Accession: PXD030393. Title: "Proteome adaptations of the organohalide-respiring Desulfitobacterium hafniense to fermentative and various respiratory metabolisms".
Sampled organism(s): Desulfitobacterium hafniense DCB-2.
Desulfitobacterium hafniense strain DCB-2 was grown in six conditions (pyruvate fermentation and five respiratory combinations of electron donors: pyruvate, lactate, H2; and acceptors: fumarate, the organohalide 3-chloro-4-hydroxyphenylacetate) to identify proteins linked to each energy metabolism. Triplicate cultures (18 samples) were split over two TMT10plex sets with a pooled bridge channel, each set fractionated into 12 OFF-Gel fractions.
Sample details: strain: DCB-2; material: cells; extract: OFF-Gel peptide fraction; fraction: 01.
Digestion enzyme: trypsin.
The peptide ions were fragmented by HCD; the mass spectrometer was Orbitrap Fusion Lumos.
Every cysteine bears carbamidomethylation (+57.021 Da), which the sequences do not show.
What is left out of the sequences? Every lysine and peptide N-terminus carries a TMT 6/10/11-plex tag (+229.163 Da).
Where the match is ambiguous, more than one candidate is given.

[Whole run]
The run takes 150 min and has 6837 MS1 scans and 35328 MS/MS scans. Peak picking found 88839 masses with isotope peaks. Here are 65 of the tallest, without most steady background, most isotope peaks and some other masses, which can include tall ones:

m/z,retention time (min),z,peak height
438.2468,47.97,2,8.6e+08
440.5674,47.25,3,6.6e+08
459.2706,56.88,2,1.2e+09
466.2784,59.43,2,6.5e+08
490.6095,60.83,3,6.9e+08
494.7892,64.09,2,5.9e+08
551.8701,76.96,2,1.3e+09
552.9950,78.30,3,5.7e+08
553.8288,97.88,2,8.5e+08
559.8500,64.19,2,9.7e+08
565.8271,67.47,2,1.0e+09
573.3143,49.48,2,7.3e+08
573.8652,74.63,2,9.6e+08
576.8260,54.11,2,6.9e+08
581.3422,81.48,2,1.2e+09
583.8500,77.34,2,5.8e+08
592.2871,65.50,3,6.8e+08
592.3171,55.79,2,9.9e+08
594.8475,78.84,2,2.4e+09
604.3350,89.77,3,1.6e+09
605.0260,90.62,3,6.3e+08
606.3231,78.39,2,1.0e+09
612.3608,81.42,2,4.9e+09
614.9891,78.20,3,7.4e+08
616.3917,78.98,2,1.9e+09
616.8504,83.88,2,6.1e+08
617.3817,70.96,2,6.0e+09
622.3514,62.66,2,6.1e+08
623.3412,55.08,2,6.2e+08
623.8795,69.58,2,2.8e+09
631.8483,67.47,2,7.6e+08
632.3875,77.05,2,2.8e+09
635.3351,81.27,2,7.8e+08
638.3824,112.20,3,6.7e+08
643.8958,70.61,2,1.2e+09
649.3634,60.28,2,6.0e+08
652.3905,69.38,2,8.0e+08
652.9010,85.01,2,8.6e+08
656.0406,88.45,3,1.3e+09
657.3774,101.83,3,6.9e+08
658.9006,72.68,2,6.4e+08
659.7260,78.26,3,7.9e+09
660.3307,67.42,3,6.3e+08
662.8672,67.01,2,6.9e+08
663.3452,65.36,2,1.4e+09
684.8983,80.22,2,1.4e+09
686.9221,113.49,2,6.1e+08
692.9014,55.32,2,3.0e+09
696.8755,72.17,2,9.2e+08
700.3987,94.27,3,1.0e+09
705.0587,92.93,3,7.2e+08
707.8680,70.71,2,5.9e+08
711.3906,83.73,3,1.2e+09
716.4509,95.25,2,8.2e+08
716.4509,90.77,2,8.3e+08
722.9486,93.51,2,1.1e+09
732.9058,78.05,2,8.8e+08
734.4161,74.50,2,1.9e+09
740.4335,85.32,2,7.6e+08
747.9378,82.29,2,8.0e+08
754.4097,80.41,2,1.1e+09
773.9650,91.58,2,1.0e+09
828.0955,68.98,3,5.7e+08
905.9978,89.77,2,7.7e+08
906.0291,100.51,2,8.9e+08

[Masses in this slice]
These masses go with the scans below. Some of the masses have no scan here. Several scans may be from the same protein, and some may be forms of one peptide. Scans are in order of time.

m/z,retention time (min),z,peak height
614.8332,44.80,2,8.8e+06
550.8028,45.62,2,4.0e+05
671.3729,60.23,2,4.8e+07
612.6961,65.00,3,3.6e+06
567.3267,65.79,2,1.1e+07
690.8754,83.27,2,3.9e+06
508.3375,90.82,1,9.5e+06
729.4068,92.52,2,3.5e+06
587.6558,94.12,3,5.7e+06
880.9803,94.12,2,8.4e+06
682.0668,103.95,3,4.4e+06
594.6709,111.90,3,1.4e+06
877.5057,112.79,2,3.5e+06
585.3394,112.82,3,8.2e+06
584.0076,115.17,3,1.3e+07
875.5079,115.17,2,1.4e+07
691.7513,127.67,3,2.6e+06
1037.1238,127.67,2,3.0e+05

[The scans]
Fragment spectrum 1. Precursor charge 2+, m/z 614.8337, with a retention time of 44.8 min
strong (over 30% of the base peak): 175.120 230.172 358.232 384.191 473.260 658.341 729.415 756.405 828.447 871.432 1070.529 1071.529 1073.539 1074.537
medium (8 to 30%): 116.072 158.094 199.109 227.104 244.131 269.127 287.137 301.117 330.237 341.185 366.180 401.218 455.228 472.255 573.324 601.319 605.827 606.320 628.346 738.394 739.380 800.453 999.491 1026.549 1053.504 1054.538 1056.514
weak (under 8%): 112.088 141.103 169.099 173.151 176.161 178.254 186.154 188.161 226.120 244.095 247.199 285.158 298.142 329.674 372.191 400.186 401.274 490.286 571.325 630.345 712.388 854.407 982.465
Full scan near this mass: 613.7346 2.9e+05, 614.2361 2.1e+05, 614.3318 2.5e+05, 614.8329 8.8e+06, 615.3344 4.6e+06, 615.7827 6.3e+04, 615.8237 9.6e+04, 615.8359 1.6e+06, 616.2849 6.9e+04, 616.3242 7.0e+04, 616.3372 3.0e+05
Candidates, best first: {"QDQGVAPER": "very strong, 99%"}
Peak annotations: {"Imm-R-NH3": 112.088, "int(AP-CO)": 141.103, "y1-NH3": 158.094, "int(AP)": 169.099, "y1": 175.120, "int(PE-CO)": 199.109, "int(PE)": 227.104, "intact tag": 230.172, "int(DQ)": 244.095, "int(QGV)": 285.158, "y2-NH3": 287.137, "int(APE)": 298.142, "int(DQG)": 301.117, "a1": 330.237, "b1": 358.232, "y3-NH3": 384.191, "int(DQGV)": 400.186, "y3": 401.218, "y4-NH3": 455.228, "y4": 472.255, "b2": 473.260, "y5": 571.325, "a3": 573.324, "b3": 601.319, "prec-H2O(2+)": 605.827, "prec-NH3(2+)": 606.320, "y6": 628.346, "a4": 630.345, "b4": 658.341, "y7-H2O": 738.394, "y7-NH3": 739.380, "y7": 756.405, "a6": 800.453, "b6": 828.447, "y8-NH3": 854.407, "y8": 871.432, "a8": 1026.549, "b8": 1054.538}

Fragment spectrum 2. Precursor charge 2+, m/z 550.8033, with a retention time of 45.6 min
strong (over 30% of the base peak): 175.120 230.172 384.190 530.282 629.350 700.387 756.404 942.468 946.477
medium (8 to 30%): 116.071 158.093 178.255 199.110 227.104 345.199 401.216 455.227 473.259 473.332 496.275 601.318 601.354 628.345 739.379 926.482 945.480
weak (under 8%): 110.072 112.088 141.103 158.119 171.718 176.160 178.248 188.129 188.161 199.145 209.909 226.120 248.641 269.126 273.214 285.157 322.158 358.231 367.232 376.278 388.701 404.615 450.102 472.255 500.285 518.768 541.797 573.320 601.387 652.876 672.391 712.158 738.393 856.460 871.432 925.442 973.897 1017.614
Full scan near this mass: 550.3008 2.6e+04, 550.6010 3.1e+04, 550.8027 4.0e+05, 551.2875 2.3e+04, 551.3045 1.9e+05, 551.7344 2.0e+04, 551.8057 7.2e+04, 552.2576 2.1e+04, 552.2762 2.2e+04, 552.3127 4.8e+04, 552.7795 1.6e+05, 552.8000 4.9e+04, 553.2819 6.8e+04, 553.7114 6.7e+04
Relative to scan 1, this peptide measures about 128.06 Da lighter. Shared peaks include scan 1's y1, y3, y4, y6 and y7. Moved by the same mass: scan 1's b2 to 345.199 (b1 here), b3 to 473.259 (b2 here), b4 to 530.282 (b3 here), b6 to 700.387 (b5 here), b8 to 926.482 (b7 here).
Candidates, best first: {"DQGVAPER": "very strong, 99%"}
Peak annotations: {"Imm-R-NH3": 112.088, "y1-NH3": 158.093, "y1": 175.120, "int(PE-CO)": 199.110, "int(PE)": 227.104, "intact tag": 230.172, "int(QGV)": 285.157, "b1": 345.199, "y3-NH3": 384.190, "y3": 401.216, "y4-NH3": 455.227, "y4": 472.255, "b2": 473.259, "b3": 530.282, "prec-H2O(2+)": 541.797, "a4": 601.354, "y6": 628.345, "b4": 629.350, "a5": 672.391, "b5": 700.387, "y7-H2O": 738.393, "y7-NH3": 739.379, "y7": 756.404, "b7": 926.482}

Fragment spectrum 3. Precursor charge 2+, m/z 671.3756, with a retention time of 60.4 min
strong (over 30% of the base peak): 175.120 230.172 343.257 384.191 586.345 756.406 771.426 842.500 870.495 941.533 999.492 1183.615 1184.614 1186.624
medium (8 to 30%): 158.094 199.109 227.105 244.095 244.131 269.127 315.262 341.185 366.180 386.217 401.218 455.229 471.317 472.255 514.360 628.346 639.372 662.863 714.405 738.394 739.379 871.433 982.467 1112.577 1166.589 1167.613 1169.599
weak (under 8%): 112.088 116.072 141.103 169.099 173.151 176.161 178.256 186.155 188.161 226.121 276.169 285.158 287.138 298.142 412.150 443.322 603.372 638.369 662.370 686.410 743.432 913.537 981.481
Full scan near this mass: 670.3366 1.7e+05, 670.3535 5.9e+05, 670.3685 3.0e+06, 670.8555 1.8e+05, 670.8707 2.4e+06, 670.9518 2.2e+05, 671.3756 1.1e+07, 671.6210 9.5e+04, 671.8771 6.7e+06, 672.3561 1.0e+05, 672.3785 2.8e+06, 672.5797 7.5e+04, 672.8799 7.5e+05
Against scan 1, the neutral mass is about 113.08 Da heavier. Shared peaks include scan 1's y1, y3, y4, y6, y7 and y8. Shifted by that mass: that scan's b1 to 471.317 (b2 here), b2 to 586.345 (b3 here), b3 to 714.405 (b4 here), b4 to 771.426 (b5 here), b6 to 941.533 (b7 here).
Candidates, best first: {"LQDQGVAPER": "very strong, 99%"}
Peak annotations: {"Imm-R-NH3": 112.088, "int(AP-CO)": 141.103, "y1-NH3": 158.094, "int(AP)": 169.099, "y1": 175.120, "int(PE-CO)": 199.109, "int(PE)": 227.105, "intact tag": 230.172, "int(QD)": 244.095, "int(QGV)": 285.158, "y2-NH3": 287.138, "int(APE)": 298.142, "a1": 315.262, "b1": 343.257, "y3-NH3": 384.191, "y3": 401.218, "a2": 443.322, "y4-NH3": 455.229, "b2": 471.317, "y4": 472.255, "b3": 586.345, "y6": 628.346, "prec-H2O(2+)": 662.370, "prec-NH3(2+)": 662.863, "a4": 686.410, "b4": 714.405, "y7-H2O": 738.394, "y7-NH3": 739.379, "a5": 743.432, "y7": 756.406, "b5": 771.426, "a6": 842.500, "b6": 870.495, "y8": 871.433, "a7": 913.537, "b7": 941.533, "y9-H2O": 981.481, "y9-NH3": 982.467, "y9": 999.492}

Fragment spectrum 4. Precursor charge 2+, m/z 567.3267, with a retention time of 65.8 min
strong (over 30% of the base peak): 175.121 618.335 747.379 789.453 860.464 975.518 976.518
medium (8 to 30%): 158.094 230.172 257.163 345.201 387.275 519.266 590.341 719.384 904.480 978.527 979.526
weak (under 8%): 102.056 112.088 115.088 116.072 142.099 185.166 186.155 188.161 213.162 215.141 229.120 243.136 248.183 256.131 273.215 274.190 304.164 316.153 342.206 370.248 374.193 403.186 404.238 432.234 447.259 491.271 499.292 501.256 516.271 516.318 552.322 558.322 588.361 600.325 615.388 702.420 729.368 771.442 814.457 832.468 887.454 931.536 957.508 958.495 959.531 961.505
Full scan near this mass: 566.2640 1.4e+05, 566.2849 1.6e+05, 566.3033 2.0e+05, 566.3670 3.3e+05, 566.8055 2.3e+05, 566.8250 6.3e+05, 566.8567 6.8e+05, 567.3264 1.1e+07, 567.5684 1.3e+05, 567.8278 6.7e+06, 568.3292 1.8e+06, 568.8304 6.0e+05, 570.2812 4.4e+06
Candidates, best first: {"DSSVELVR": "very strong, 99%"}
Peak annotations: {"Imm-E": 102.056, "Imm-R-NH3": 112.088, "y1-NH3": 158.094, "y1": 175.121, "int(LV-CO)": 185.166, "int(LV)": 213.162, "int(EL-CO)": 215.141, "int(VE)": 229.120, "intact tag": 230.172, "int(EL)": 243.136, "y2-NH3": 257.163, "y2": 274.190, "int(SVE)": 316.153, "int(VEL)": 342.206, "b1": 345.201, "y3-NH3": 370.248, "y3": 387.275, "int(SSVE)": 403.186, "a2": 404.238, "b2": 432.234, "a3": 491.271, "y4-NH3": 499.292, "b3-H2O": 501.256, "y4": 516.318, "b3": 519.266, "prec-H2O(2+)": 558.322, "a4": 590.341, "b4-H2O": 600.325, "y5": 615.388, "b4": 618.335, "y6": 702.420, "a5": 719.384, "b5-H2O": 729.368, "b5": 747.379, "y7-H2O": 771.442, "y7": 789.453, "a6": 832.468, "b6": 860.464, "a7": 931.536, "b7": 959.531}

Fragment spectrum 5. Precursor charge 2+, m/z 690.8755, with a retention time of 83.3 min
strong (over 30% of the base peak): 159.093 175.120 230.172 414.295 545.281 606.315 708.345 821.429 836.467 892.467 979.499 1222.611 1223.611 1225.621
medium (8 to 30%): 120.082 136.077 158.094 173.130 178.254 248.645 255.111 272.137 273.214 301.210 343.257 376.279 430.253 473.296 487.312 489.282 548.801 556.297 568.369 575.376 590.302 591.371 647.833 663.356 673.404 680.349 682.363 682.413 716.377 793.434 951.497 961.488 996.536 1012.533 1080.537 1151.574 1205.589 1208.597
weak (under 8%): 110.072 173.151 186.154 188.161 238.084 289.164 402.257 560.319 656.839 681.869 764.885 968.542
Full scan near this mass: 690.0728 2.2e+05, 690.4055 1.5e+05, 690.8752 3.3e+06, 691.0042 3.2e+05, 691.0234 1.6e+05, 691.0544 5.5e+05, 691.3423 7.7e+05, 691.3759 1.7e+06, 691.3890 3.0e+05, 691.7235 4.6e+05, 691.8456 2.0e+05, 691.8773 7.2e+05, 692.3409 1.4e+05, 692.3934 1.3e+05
Candidates, best first: {"AEDYLASLNR": "very strong, 99%"}
Peak annotations: {"Imm-Y": 136.077, "y1-NH3": 158.094, "y1": 175.120, "intact tag": 230.172, "y2-NH3": 272.137, "a1": 273.214, "y2": 289.164, "b1": 301.210, "a2": 402.257, "b2": 430.253, "y4": 489.282, "b3": 545.281, "y5": 560.319, "y6": 673.404, "a4": 680.349, "prec-H2O(2+)": 681.869, "prec-NH3(2+)": 682.363, "b4": 708.345, "a5": 793.434, "b5": 821.429, "y7": 836.467, "b6": 892.467, "y8": 951.497, "b7-H2O": 961.488, "b7": 979.499, "y9": 1080.537}

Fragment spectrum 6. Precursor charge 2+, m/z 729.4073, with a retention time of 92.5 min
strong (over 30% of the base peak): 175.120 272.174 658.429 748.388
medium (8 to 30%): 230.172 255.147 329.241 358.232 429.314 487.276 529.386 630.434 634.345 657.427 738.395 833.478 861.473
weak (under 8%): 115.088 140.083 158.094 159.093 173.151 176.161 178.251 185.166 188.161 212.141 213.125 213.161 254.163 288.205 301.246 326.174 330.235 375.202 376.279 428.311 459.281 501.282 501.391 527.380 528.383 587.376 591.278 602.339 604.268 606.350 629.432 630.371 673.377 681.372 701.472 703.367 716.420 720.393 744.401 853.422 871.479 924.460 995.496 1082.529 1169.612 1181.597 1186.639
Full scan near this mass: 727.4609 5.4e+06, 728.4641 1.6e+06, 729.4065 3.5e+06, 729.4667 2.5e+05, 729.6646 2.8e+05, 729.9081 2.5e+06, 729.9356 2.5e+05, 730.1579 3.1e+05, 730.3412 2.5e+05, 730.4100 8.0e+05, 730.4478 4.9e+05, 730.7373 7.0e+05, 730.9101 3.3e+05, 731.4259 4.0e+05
Candidates, best first: {"QEFNLPLDPR": "very strong, 99%"}
Peak annotations: {"y1-NH3": 158.094, "y1": 175.120, "intact tag": 230.172, "y2-H2O": 254.163, "y2-NH3": 255.147, "y2": 272.174, "int(PLD)": 326.174, "a1": 330.235, "b1": 358.232, "a2": 459.281, "b2": 487.276, "a3": 606.350, "b3": 634.345, "a4": 720.393, "b4": 748.388, "a5": 833.478, "b5": 861.473, "b8-NH3": 1169.612, "b8": 1186.639}

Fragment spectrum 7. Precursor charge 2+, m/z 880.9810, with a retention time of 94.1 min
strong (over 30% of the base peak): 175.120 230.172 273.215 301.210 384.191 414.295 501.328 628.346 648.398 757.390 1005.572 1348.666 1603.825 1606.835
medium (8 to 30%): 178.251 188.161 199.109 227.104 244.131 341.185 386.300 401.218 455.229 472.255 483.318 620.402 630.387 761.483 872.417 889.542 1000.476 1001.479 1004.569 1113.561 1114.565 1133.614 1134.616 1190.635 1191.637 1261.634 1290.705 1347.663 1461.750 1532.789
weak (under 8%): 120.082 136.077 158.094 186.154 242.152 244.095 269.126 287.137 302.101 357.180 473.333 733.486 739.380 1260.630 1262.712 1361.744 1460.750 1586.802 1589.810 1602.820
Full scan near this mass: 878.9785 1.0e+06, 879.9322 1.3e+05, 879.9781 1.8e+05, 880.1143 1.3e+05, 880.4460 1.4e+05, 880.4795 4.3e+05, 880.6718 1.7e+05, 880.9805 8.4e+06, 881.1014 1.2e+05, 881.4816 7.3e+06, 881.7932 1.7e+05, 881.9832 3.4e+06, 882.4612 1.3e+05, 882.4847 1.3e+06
Relative to scan 3, the neutral mass is about 419.21 Da heavier. Recurring here: scan 3's y1, y3, y4 and y6. Moved by the same mass: scan 3's b4 to 1133.614 (b8 here), b5 to 1190.635 (b9 here).
Candidates, best first: {"AISFLQDQ[Deamidated]GVAPER": "very strong, 99%"}
Peak annotations: {"Imm-F": 120.082, "y1-NH3": 158.094, "y1": 175.120, "int(PE-CO)": 199.109, "int(PE)": 227.104, "intact tag": 230.172, "int(LQ)": 242.152, "int(QD)": 244.095, "a1": 273.215, "y2-NH3": 287.137, "b1": 301.210, "int(DQ[Deamidated]G)": 302.101, "int(LQD)": 357.180, "y3-NH3": 384.191, "a2": 386.300, "y3": 401.218, "b2": 414.295, "y4-NH3": 455.229, "y4": 472.255, "a3": 473.333, "b3-H2O": 483.318, "b3": 501.328, "a4": 620.402, "y6": 628.346, "b4-H2O": 630.387, "b4": 648.398, "a5": 733.486, "y7-H2O": 739.380, "y7": 757.390, "b5": 761.483, "y8": 872.417, "b6": 889.542, "y9": 1000.476, "y9 M+1": 1001.479, "b7": 1004.569, "y10": 1113.561, "y10 M+1": 1114.565, "b8": 1133.614, "b8 M+1": 1134.616, "b9": 1190.635, "y11": 1260.630, "y12": 1347.663, "y13": 1460.750}

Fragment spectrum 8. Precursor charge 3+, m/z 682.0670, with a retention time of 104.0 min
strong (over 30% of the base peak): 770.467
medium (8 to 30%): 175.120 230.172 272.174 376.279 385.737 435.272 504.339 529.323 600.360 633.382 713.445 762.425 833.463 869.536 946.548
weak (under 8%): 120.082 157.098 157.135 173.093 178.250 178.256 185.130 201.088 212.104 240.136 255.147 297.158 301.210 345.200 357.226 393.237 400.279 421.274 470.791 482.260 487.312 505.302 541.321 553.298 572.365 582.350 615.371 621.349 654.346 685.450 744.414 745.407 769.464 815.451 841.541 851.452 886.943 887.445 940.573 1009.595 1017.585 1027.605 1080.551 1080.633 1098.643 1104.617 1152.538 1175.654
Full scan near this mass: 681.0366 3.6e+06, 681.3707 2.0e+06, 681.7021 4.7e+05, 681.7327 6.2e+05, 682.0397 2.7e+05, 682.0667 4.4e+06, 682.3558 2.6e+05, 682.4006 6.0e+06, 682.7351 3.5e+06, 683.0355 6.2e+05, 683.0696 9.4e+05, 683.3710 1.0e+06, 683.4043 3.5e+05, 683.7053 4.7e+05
Candidates, best first: {"AVEALGVASALAEEQK": "very strong, 99%"}
Peak annotations: {"int(GV)": 157.098, "int(AL-CO)": 157.135, "int(EA-CO)": 173.093, "int(AL)": 185.130, "int(EA)": 201.088, "intact tag": 230.172, "b1": 301.210, "y1": 376.279, "b2": 400.279, "y2-NH3": 487.312, "y2": 504.339, "b3": 529.323, "a4": 572.365, "b4-H2O": 582.350, "b4": 600.360, "y3-H2O": 615.371, "y3": 633.382, "a5": 685.450, "b5": 713.445, "y4-H2O": 744.414, "y4": 762.425, "b6": 770.467, "y5-H2O": 815.451, "y5": 833.463, "a7": 841.541, "b7": 869.536, "b8": 940.573, "y6": 946.548, "b9-H2O": 1009.595, "y7": 1017.585, "b9": 1027.605, "b10-H2O": 1080.633, "b10": 1098.643, "y8": 1104.617, "y9": 1175.654}

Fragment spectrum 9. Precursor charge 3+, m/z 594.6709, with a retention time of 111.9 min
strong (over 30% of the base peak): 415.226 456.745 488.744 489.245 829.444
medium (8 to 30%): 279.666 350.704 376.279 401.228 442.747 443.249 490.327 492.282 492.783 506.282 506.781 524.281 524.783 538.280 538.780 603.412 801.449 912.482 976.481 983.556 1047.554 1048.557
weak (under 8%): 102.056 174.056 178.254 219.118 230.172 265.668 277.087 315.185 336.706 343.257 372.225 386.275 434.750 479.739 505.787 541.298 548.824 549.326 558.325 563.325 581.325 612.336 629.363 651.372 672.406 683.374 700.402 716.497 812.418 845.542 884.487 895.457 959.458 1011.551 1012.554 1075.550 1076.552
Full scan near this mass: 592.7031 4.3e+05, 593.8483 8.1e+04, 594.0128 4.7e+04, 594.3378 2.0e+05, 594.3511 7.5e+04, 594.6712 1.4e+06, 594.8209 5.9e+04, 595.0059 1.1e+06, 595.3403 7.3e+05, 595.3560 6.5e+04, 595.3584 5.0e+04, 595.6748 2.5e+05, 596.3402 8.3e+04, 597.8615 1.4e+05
Candidates, best first: {"LFILEGGGDGW[Dioxidation]K": "weak, 40%", "anything else": "weak, 60%"}
Peak annotations: {"Imm-E": 102.056, "intact tag": 230.172, "b1": 343.257, "y1": 376.279, "b2": 490.327, "b3": 603.412, "y3": 651.372, "b4": 716.497, "b5": 845.542}

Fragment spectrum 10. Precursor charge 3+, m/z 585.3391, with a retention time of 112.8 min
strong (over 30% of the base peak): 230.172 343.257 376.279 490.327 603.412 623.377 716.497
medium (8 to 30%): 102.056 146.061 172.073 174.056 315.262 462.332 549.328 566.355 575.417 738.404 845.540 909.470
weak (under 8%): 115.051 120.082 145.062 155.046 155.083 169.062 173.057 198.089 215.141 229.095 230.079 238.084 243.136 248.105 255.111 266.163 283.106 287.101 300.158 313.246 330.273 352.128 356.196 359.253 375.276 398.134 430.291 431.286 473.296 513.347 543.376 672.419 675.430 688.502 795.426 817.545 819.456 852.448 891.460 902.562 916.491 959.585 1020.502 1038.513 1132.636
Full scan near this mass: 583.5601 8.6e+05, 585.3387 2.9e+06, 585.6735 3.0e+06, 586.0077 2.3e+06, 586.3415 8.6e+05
Candidates, best first: {"LFILEGGGDGW[Trp->Kynurenin]K": "strong, 90%"}
Peak annotations: {"Imm-E": 102.056, "int(GG)": 115.051, "Imm-F": 120.082, "int(GD-CO)": 145.062, "int(GGG)": 172.073, "int(GD)": 173.057, "int(LE-CO)": 215.141, "int(GGD)": 230.079, "intact tag": 230.172, "int(LE)": 243.136, "int(GW[Trp->Kynurenin])": 248.105, "int(GGGD)": 287.101, "int(LEG)": 300.158, "a1": 315.262, "b1": 343.257, "y1-NH3": 359.253, "y1": 376.279, "a2": 462.332, "b2": 490.327, "y2-NH3": 549.328, "y2": 566.355, "a3": 575.417, "b3": 603.412, "y3": 623.377, "a4": 688.502, "b4": 716.497, "y4": 738.404, "y5": 795.426, "a5": 817.545, "b5": 845.540, "y6": 852.448, "y7-H2O": 891.460, "b6": 902.562, "y7": 909.470, "b7": 959.585, "y8-H2O": 1020.502, "y8": 1038.513}

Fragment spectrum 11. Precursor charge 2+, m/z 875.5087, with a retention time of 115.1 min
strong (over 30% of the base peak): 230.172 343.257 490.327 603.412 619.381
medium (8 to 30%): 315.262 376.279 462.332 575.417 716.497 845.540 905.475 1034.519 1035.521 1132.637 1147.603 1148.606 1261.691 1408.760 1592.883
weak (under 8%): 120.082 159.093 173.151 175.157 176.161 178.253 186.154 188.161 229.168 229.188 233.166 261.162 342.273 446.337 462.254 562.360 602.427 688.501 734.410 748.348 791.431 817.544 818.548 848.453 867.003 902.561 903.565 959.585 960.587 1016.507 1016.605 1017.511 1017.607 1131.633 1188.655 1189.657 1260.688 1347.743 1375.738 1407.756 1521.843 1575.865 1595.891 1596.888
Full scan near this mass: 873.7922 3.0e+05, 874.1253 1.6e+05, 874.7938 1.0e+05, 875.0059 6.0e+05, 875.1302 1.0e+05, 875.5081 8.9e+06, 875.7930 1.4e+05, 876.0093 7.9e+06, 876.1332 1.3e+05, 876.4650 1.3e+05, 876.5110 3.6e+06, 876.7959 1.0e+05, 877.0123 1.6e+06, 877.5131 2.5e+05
Against scan 10, this peptide measures about 3.99 Da lighter. The peaks in common include that scan's b1, b2, b3, b4, b5, b6, b7 and y1. Shifted by that mass: scan 10's y2 to 562.360, y3 to 619.381, y4 to 734.410, y5 to 791.431, y6 to 848.453.
Candidates, best first: {"LFILEGGGDGWK": "very strong, 99%"}
Peak annotations: {"Imm-F": 120.082, "Imm-W": 159.093, "intact tag": 230.172, "int(FI-CO)": 233.166, "int(FI)": 261.162, "a1": 315.262, "b1": 343.257, "y1": 376.279, "a2": 462.332, "b2": 490.327, "y2": 562.360, "a3": 575.417, "b3": 603.412, "y3": 619.381, "a4": 688.501, "b4": 716.497, "y4": 734.410, "y5": 791.431, "a5": 817.544, "b5": 845.540, "y6": 848.453, "b6": 902.561, "y7": 905.475, "b7": 959.585, "y8-H2O": 1016.507, "b8": 1016.605, "y8-H2O M+1": 1017.511, "y8": 1034.519, "y8 M+1": 1035.521, "b9": 1131.633, "y9": 1147.603, "b10": 1188.655, "y10": 1260.688, "y11": 1407.756}

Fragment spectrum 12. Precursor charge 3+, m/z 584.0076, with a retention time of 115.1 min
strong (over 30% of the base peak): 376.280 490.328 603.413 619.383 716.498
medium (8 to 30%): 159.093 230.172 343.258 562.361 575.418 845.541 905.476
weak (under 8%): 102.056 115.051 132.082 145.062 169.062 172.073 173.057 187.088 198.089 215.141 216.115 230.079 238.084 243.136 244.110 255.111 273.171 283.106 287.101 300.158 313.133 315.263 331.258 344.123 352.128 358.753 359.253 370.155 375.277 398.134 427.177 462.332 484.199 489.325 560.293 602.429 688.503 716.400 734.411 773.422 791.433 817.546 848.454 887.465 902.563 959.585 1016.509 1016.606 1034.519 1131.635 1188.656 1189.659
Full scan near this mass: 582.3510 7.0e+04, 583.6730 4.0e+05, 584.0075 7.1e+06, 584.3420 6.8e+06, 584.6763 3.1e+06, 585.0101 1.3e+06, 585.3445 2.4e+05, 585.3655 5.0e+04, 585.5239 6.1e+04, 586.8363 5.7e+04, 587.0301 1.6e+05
The same neutral mass as scan 11, in a different charge state and at about the same time. Recurring here: that scan's y1, y2, y3, y4, y5, y6, y7 and y8.
Candidates, best first: {"LFILEGGGDGWK": "very strong, 99%"}
Peak annotations: {"Imm-E": 102.056, "int(GG)": 115.051, "int(GD-CO)": 145.062, "Imm-W": 159.093, "int(GGG)": 172.073, "int(GD)": 173.057, "int(LE-CO)": 215.141, "int(GW-CO)": 216.115, "int(GGD)": 230.079, "intact tag": 230.172, "int(LE)": 243.136, "int(GW)": 244.110, "y2-NH3(2+)": 273.171, "int(GGGD)": 287.101, "int(LEG)": 300.158, "a1": 315.263, "b1": 343.258, "y1-NH3": 359.253, "y1": 376.280, "a2": 462.332, "b2": 490.328, "y2": 562.361, "a3": 575.418, "b3": 603.413, "y3": 619.383, "a4": 688.503, "y4-H2O": 716.400, "b4": 716.498, "y4": 734.411, "y5-H2O": 773.422, "y5": 791.433, "a5": 817.546, "b5": 845.541, "y6": 848.454, "y7-H2O": 887.465, "b6": 902.563, "y7": 905.476, "b7": 959.585, "y8-H2O": 1016.509, "b8": 1016.606, "y8": 1034.519, "b9": 1131.635, "b10": 1188.656, "b10 M+1": 1189.659}

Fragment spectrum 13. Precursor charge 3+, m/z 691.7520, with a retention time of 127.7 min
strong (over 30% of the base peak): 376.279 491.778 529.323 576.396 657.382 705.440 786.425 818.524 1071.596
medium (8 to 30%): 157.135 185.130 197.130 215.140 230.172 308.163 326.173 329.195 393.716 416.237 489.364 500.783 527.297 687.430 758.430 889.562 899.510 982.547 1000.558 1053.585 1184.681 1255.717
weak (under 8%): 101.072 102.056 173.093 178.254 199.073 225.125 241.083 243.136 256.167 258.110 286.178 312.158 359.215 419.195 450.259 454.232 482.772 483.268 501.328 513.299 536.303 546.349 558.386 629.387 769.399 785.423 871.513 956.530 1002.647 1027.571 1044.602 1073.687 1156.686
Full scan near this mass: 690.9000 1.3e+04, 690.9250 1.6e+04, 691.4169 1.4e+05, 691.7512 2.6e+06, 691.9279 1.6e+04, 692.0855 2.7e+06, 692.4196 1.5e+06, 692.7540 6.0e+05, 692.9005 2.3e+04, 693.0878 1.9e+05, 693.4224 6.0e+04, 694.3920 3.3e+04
Candidates, best first: {"EGLQELTALAIESLK": "very strong, 99%"}
Peak annotations: {"Imm-Q": 101.072, "Imm-E": 102.056, "int(AL-CO)": 157.135, "int(TA)": 173.093, "int(AL)": 185.130, "int(LT-H2O)": 197.130, "int(LT)": 215.140, "int(EL-H2O)": 225.125, "intact tag": 230.172, "int(EL)": 243.136, "int(ALA)": 256.167, "int(QE)": 258.110, "int(LTA)": 286.178, "b1": 359.215, "y1": 376.279, "b2": 416.237, "y2": 489.364, "a3": 501.328, "b3": 529.323, "y3-H2O": 558.386, "y3": 576.396, "a4": 629.387, "b4": 657.382, "y4-H2O": 687.430, "y4": 705.440, "a5": 758.430, "b5-NH3": 769.399, "b5": 786.425, "y5": 818.524, "a6": 871.513, "y6": 889.562, "b6": 899.510, "b7-H2O": 982.547, "b7": 1000.558, "y7": 1002.647, "b8-H2O": 1053.585, "b8": 1071.596, "y8": 1073.687, "a9": 1156.686, "b9": 1184.681, "b10": 1255.717}

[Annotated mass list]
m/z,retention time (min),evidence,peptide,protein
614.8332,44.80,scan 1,QDQGVAPER,Rhodanese domain protein (B8FS94)
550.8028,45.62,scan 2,DQGVAPER,Rhodanese domain protein (B8FS94)
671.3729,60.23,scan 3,LQDQGVAPER,Rhodanese domain protein (B8FS94)
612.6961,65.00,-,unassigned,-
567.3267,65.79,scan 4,DSSVELVR,Methylated-DNA--protein-cysteine methyltransferase (B8G271)
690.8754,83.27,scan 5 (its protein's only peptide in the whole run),AEDYLASLNR,Heme chaperone HemW (B8FUP1) (rests on one peptide)
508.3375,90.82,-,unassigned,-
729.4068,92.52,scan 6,QEFNLPLDPR,Methylated-DNA--protein-cysteine methyltransferase (B8G271)
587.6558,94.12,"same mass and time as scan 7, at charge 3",AISFLQDQ[Deamidated]GVAPER,Rhodanese domain protein (B8FS94)
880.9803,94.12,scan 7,AISFLQDQ[Deamidated]GVAPER,Rhodanese domain protein (B8FS94)
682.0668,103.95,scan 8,AVEALGVASALAEEQK,Methylated-DNA--protein-cysteine methyltransferase (B8G271)
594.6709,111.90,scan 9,LFILEGGGDGW[Dioxidation]K (only a guess),"Rhodanese domain protein (B8FS94), if the peptide is right"
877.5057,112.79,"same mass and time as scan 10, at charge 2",LFILEGGGDGW[Trp->Kynurenin]K,Rhodanese domain protein (B8FS94)
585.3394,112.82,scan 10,LFILEGGGDGW[Trp->Kynurenin]K,Rhodanese domain protein (B8FS94)
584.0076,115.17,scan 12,LFILEGGGDGWK,Rhodanese domain protein (B8FS94)
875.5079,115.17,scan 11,LFILEGGGDGWK,Rhodanese domain protein (B8FS94)
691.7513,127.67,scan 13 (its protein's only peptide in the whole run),EGLQELTALAIESLK,Nitroreductase (B8FQJ6) (rests on one peptide)
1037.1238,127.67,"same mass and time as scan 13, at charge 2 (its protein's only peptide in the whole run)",EGLQELTALAIESLK,Nitroreductase (B8FQJ6) (rests on one peptide)

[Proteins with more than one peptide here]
- Scans 1, 2, 3, 7, 10, 11 and 12: 5 peptides of Rhodanese domain protein (Dhaf_3866, B8FS94). These scans cover residues 126-151 of its 166 residues. Scan 9 may belong here too.
- Scans 4, 6 and 8: 3 peptides of Methylated-DNA--protein-cysteine methyltransferase (Dhaf_1333, B8G271). These scans cover residues 50-65, 67-74 and 295-304 of its 391 residues.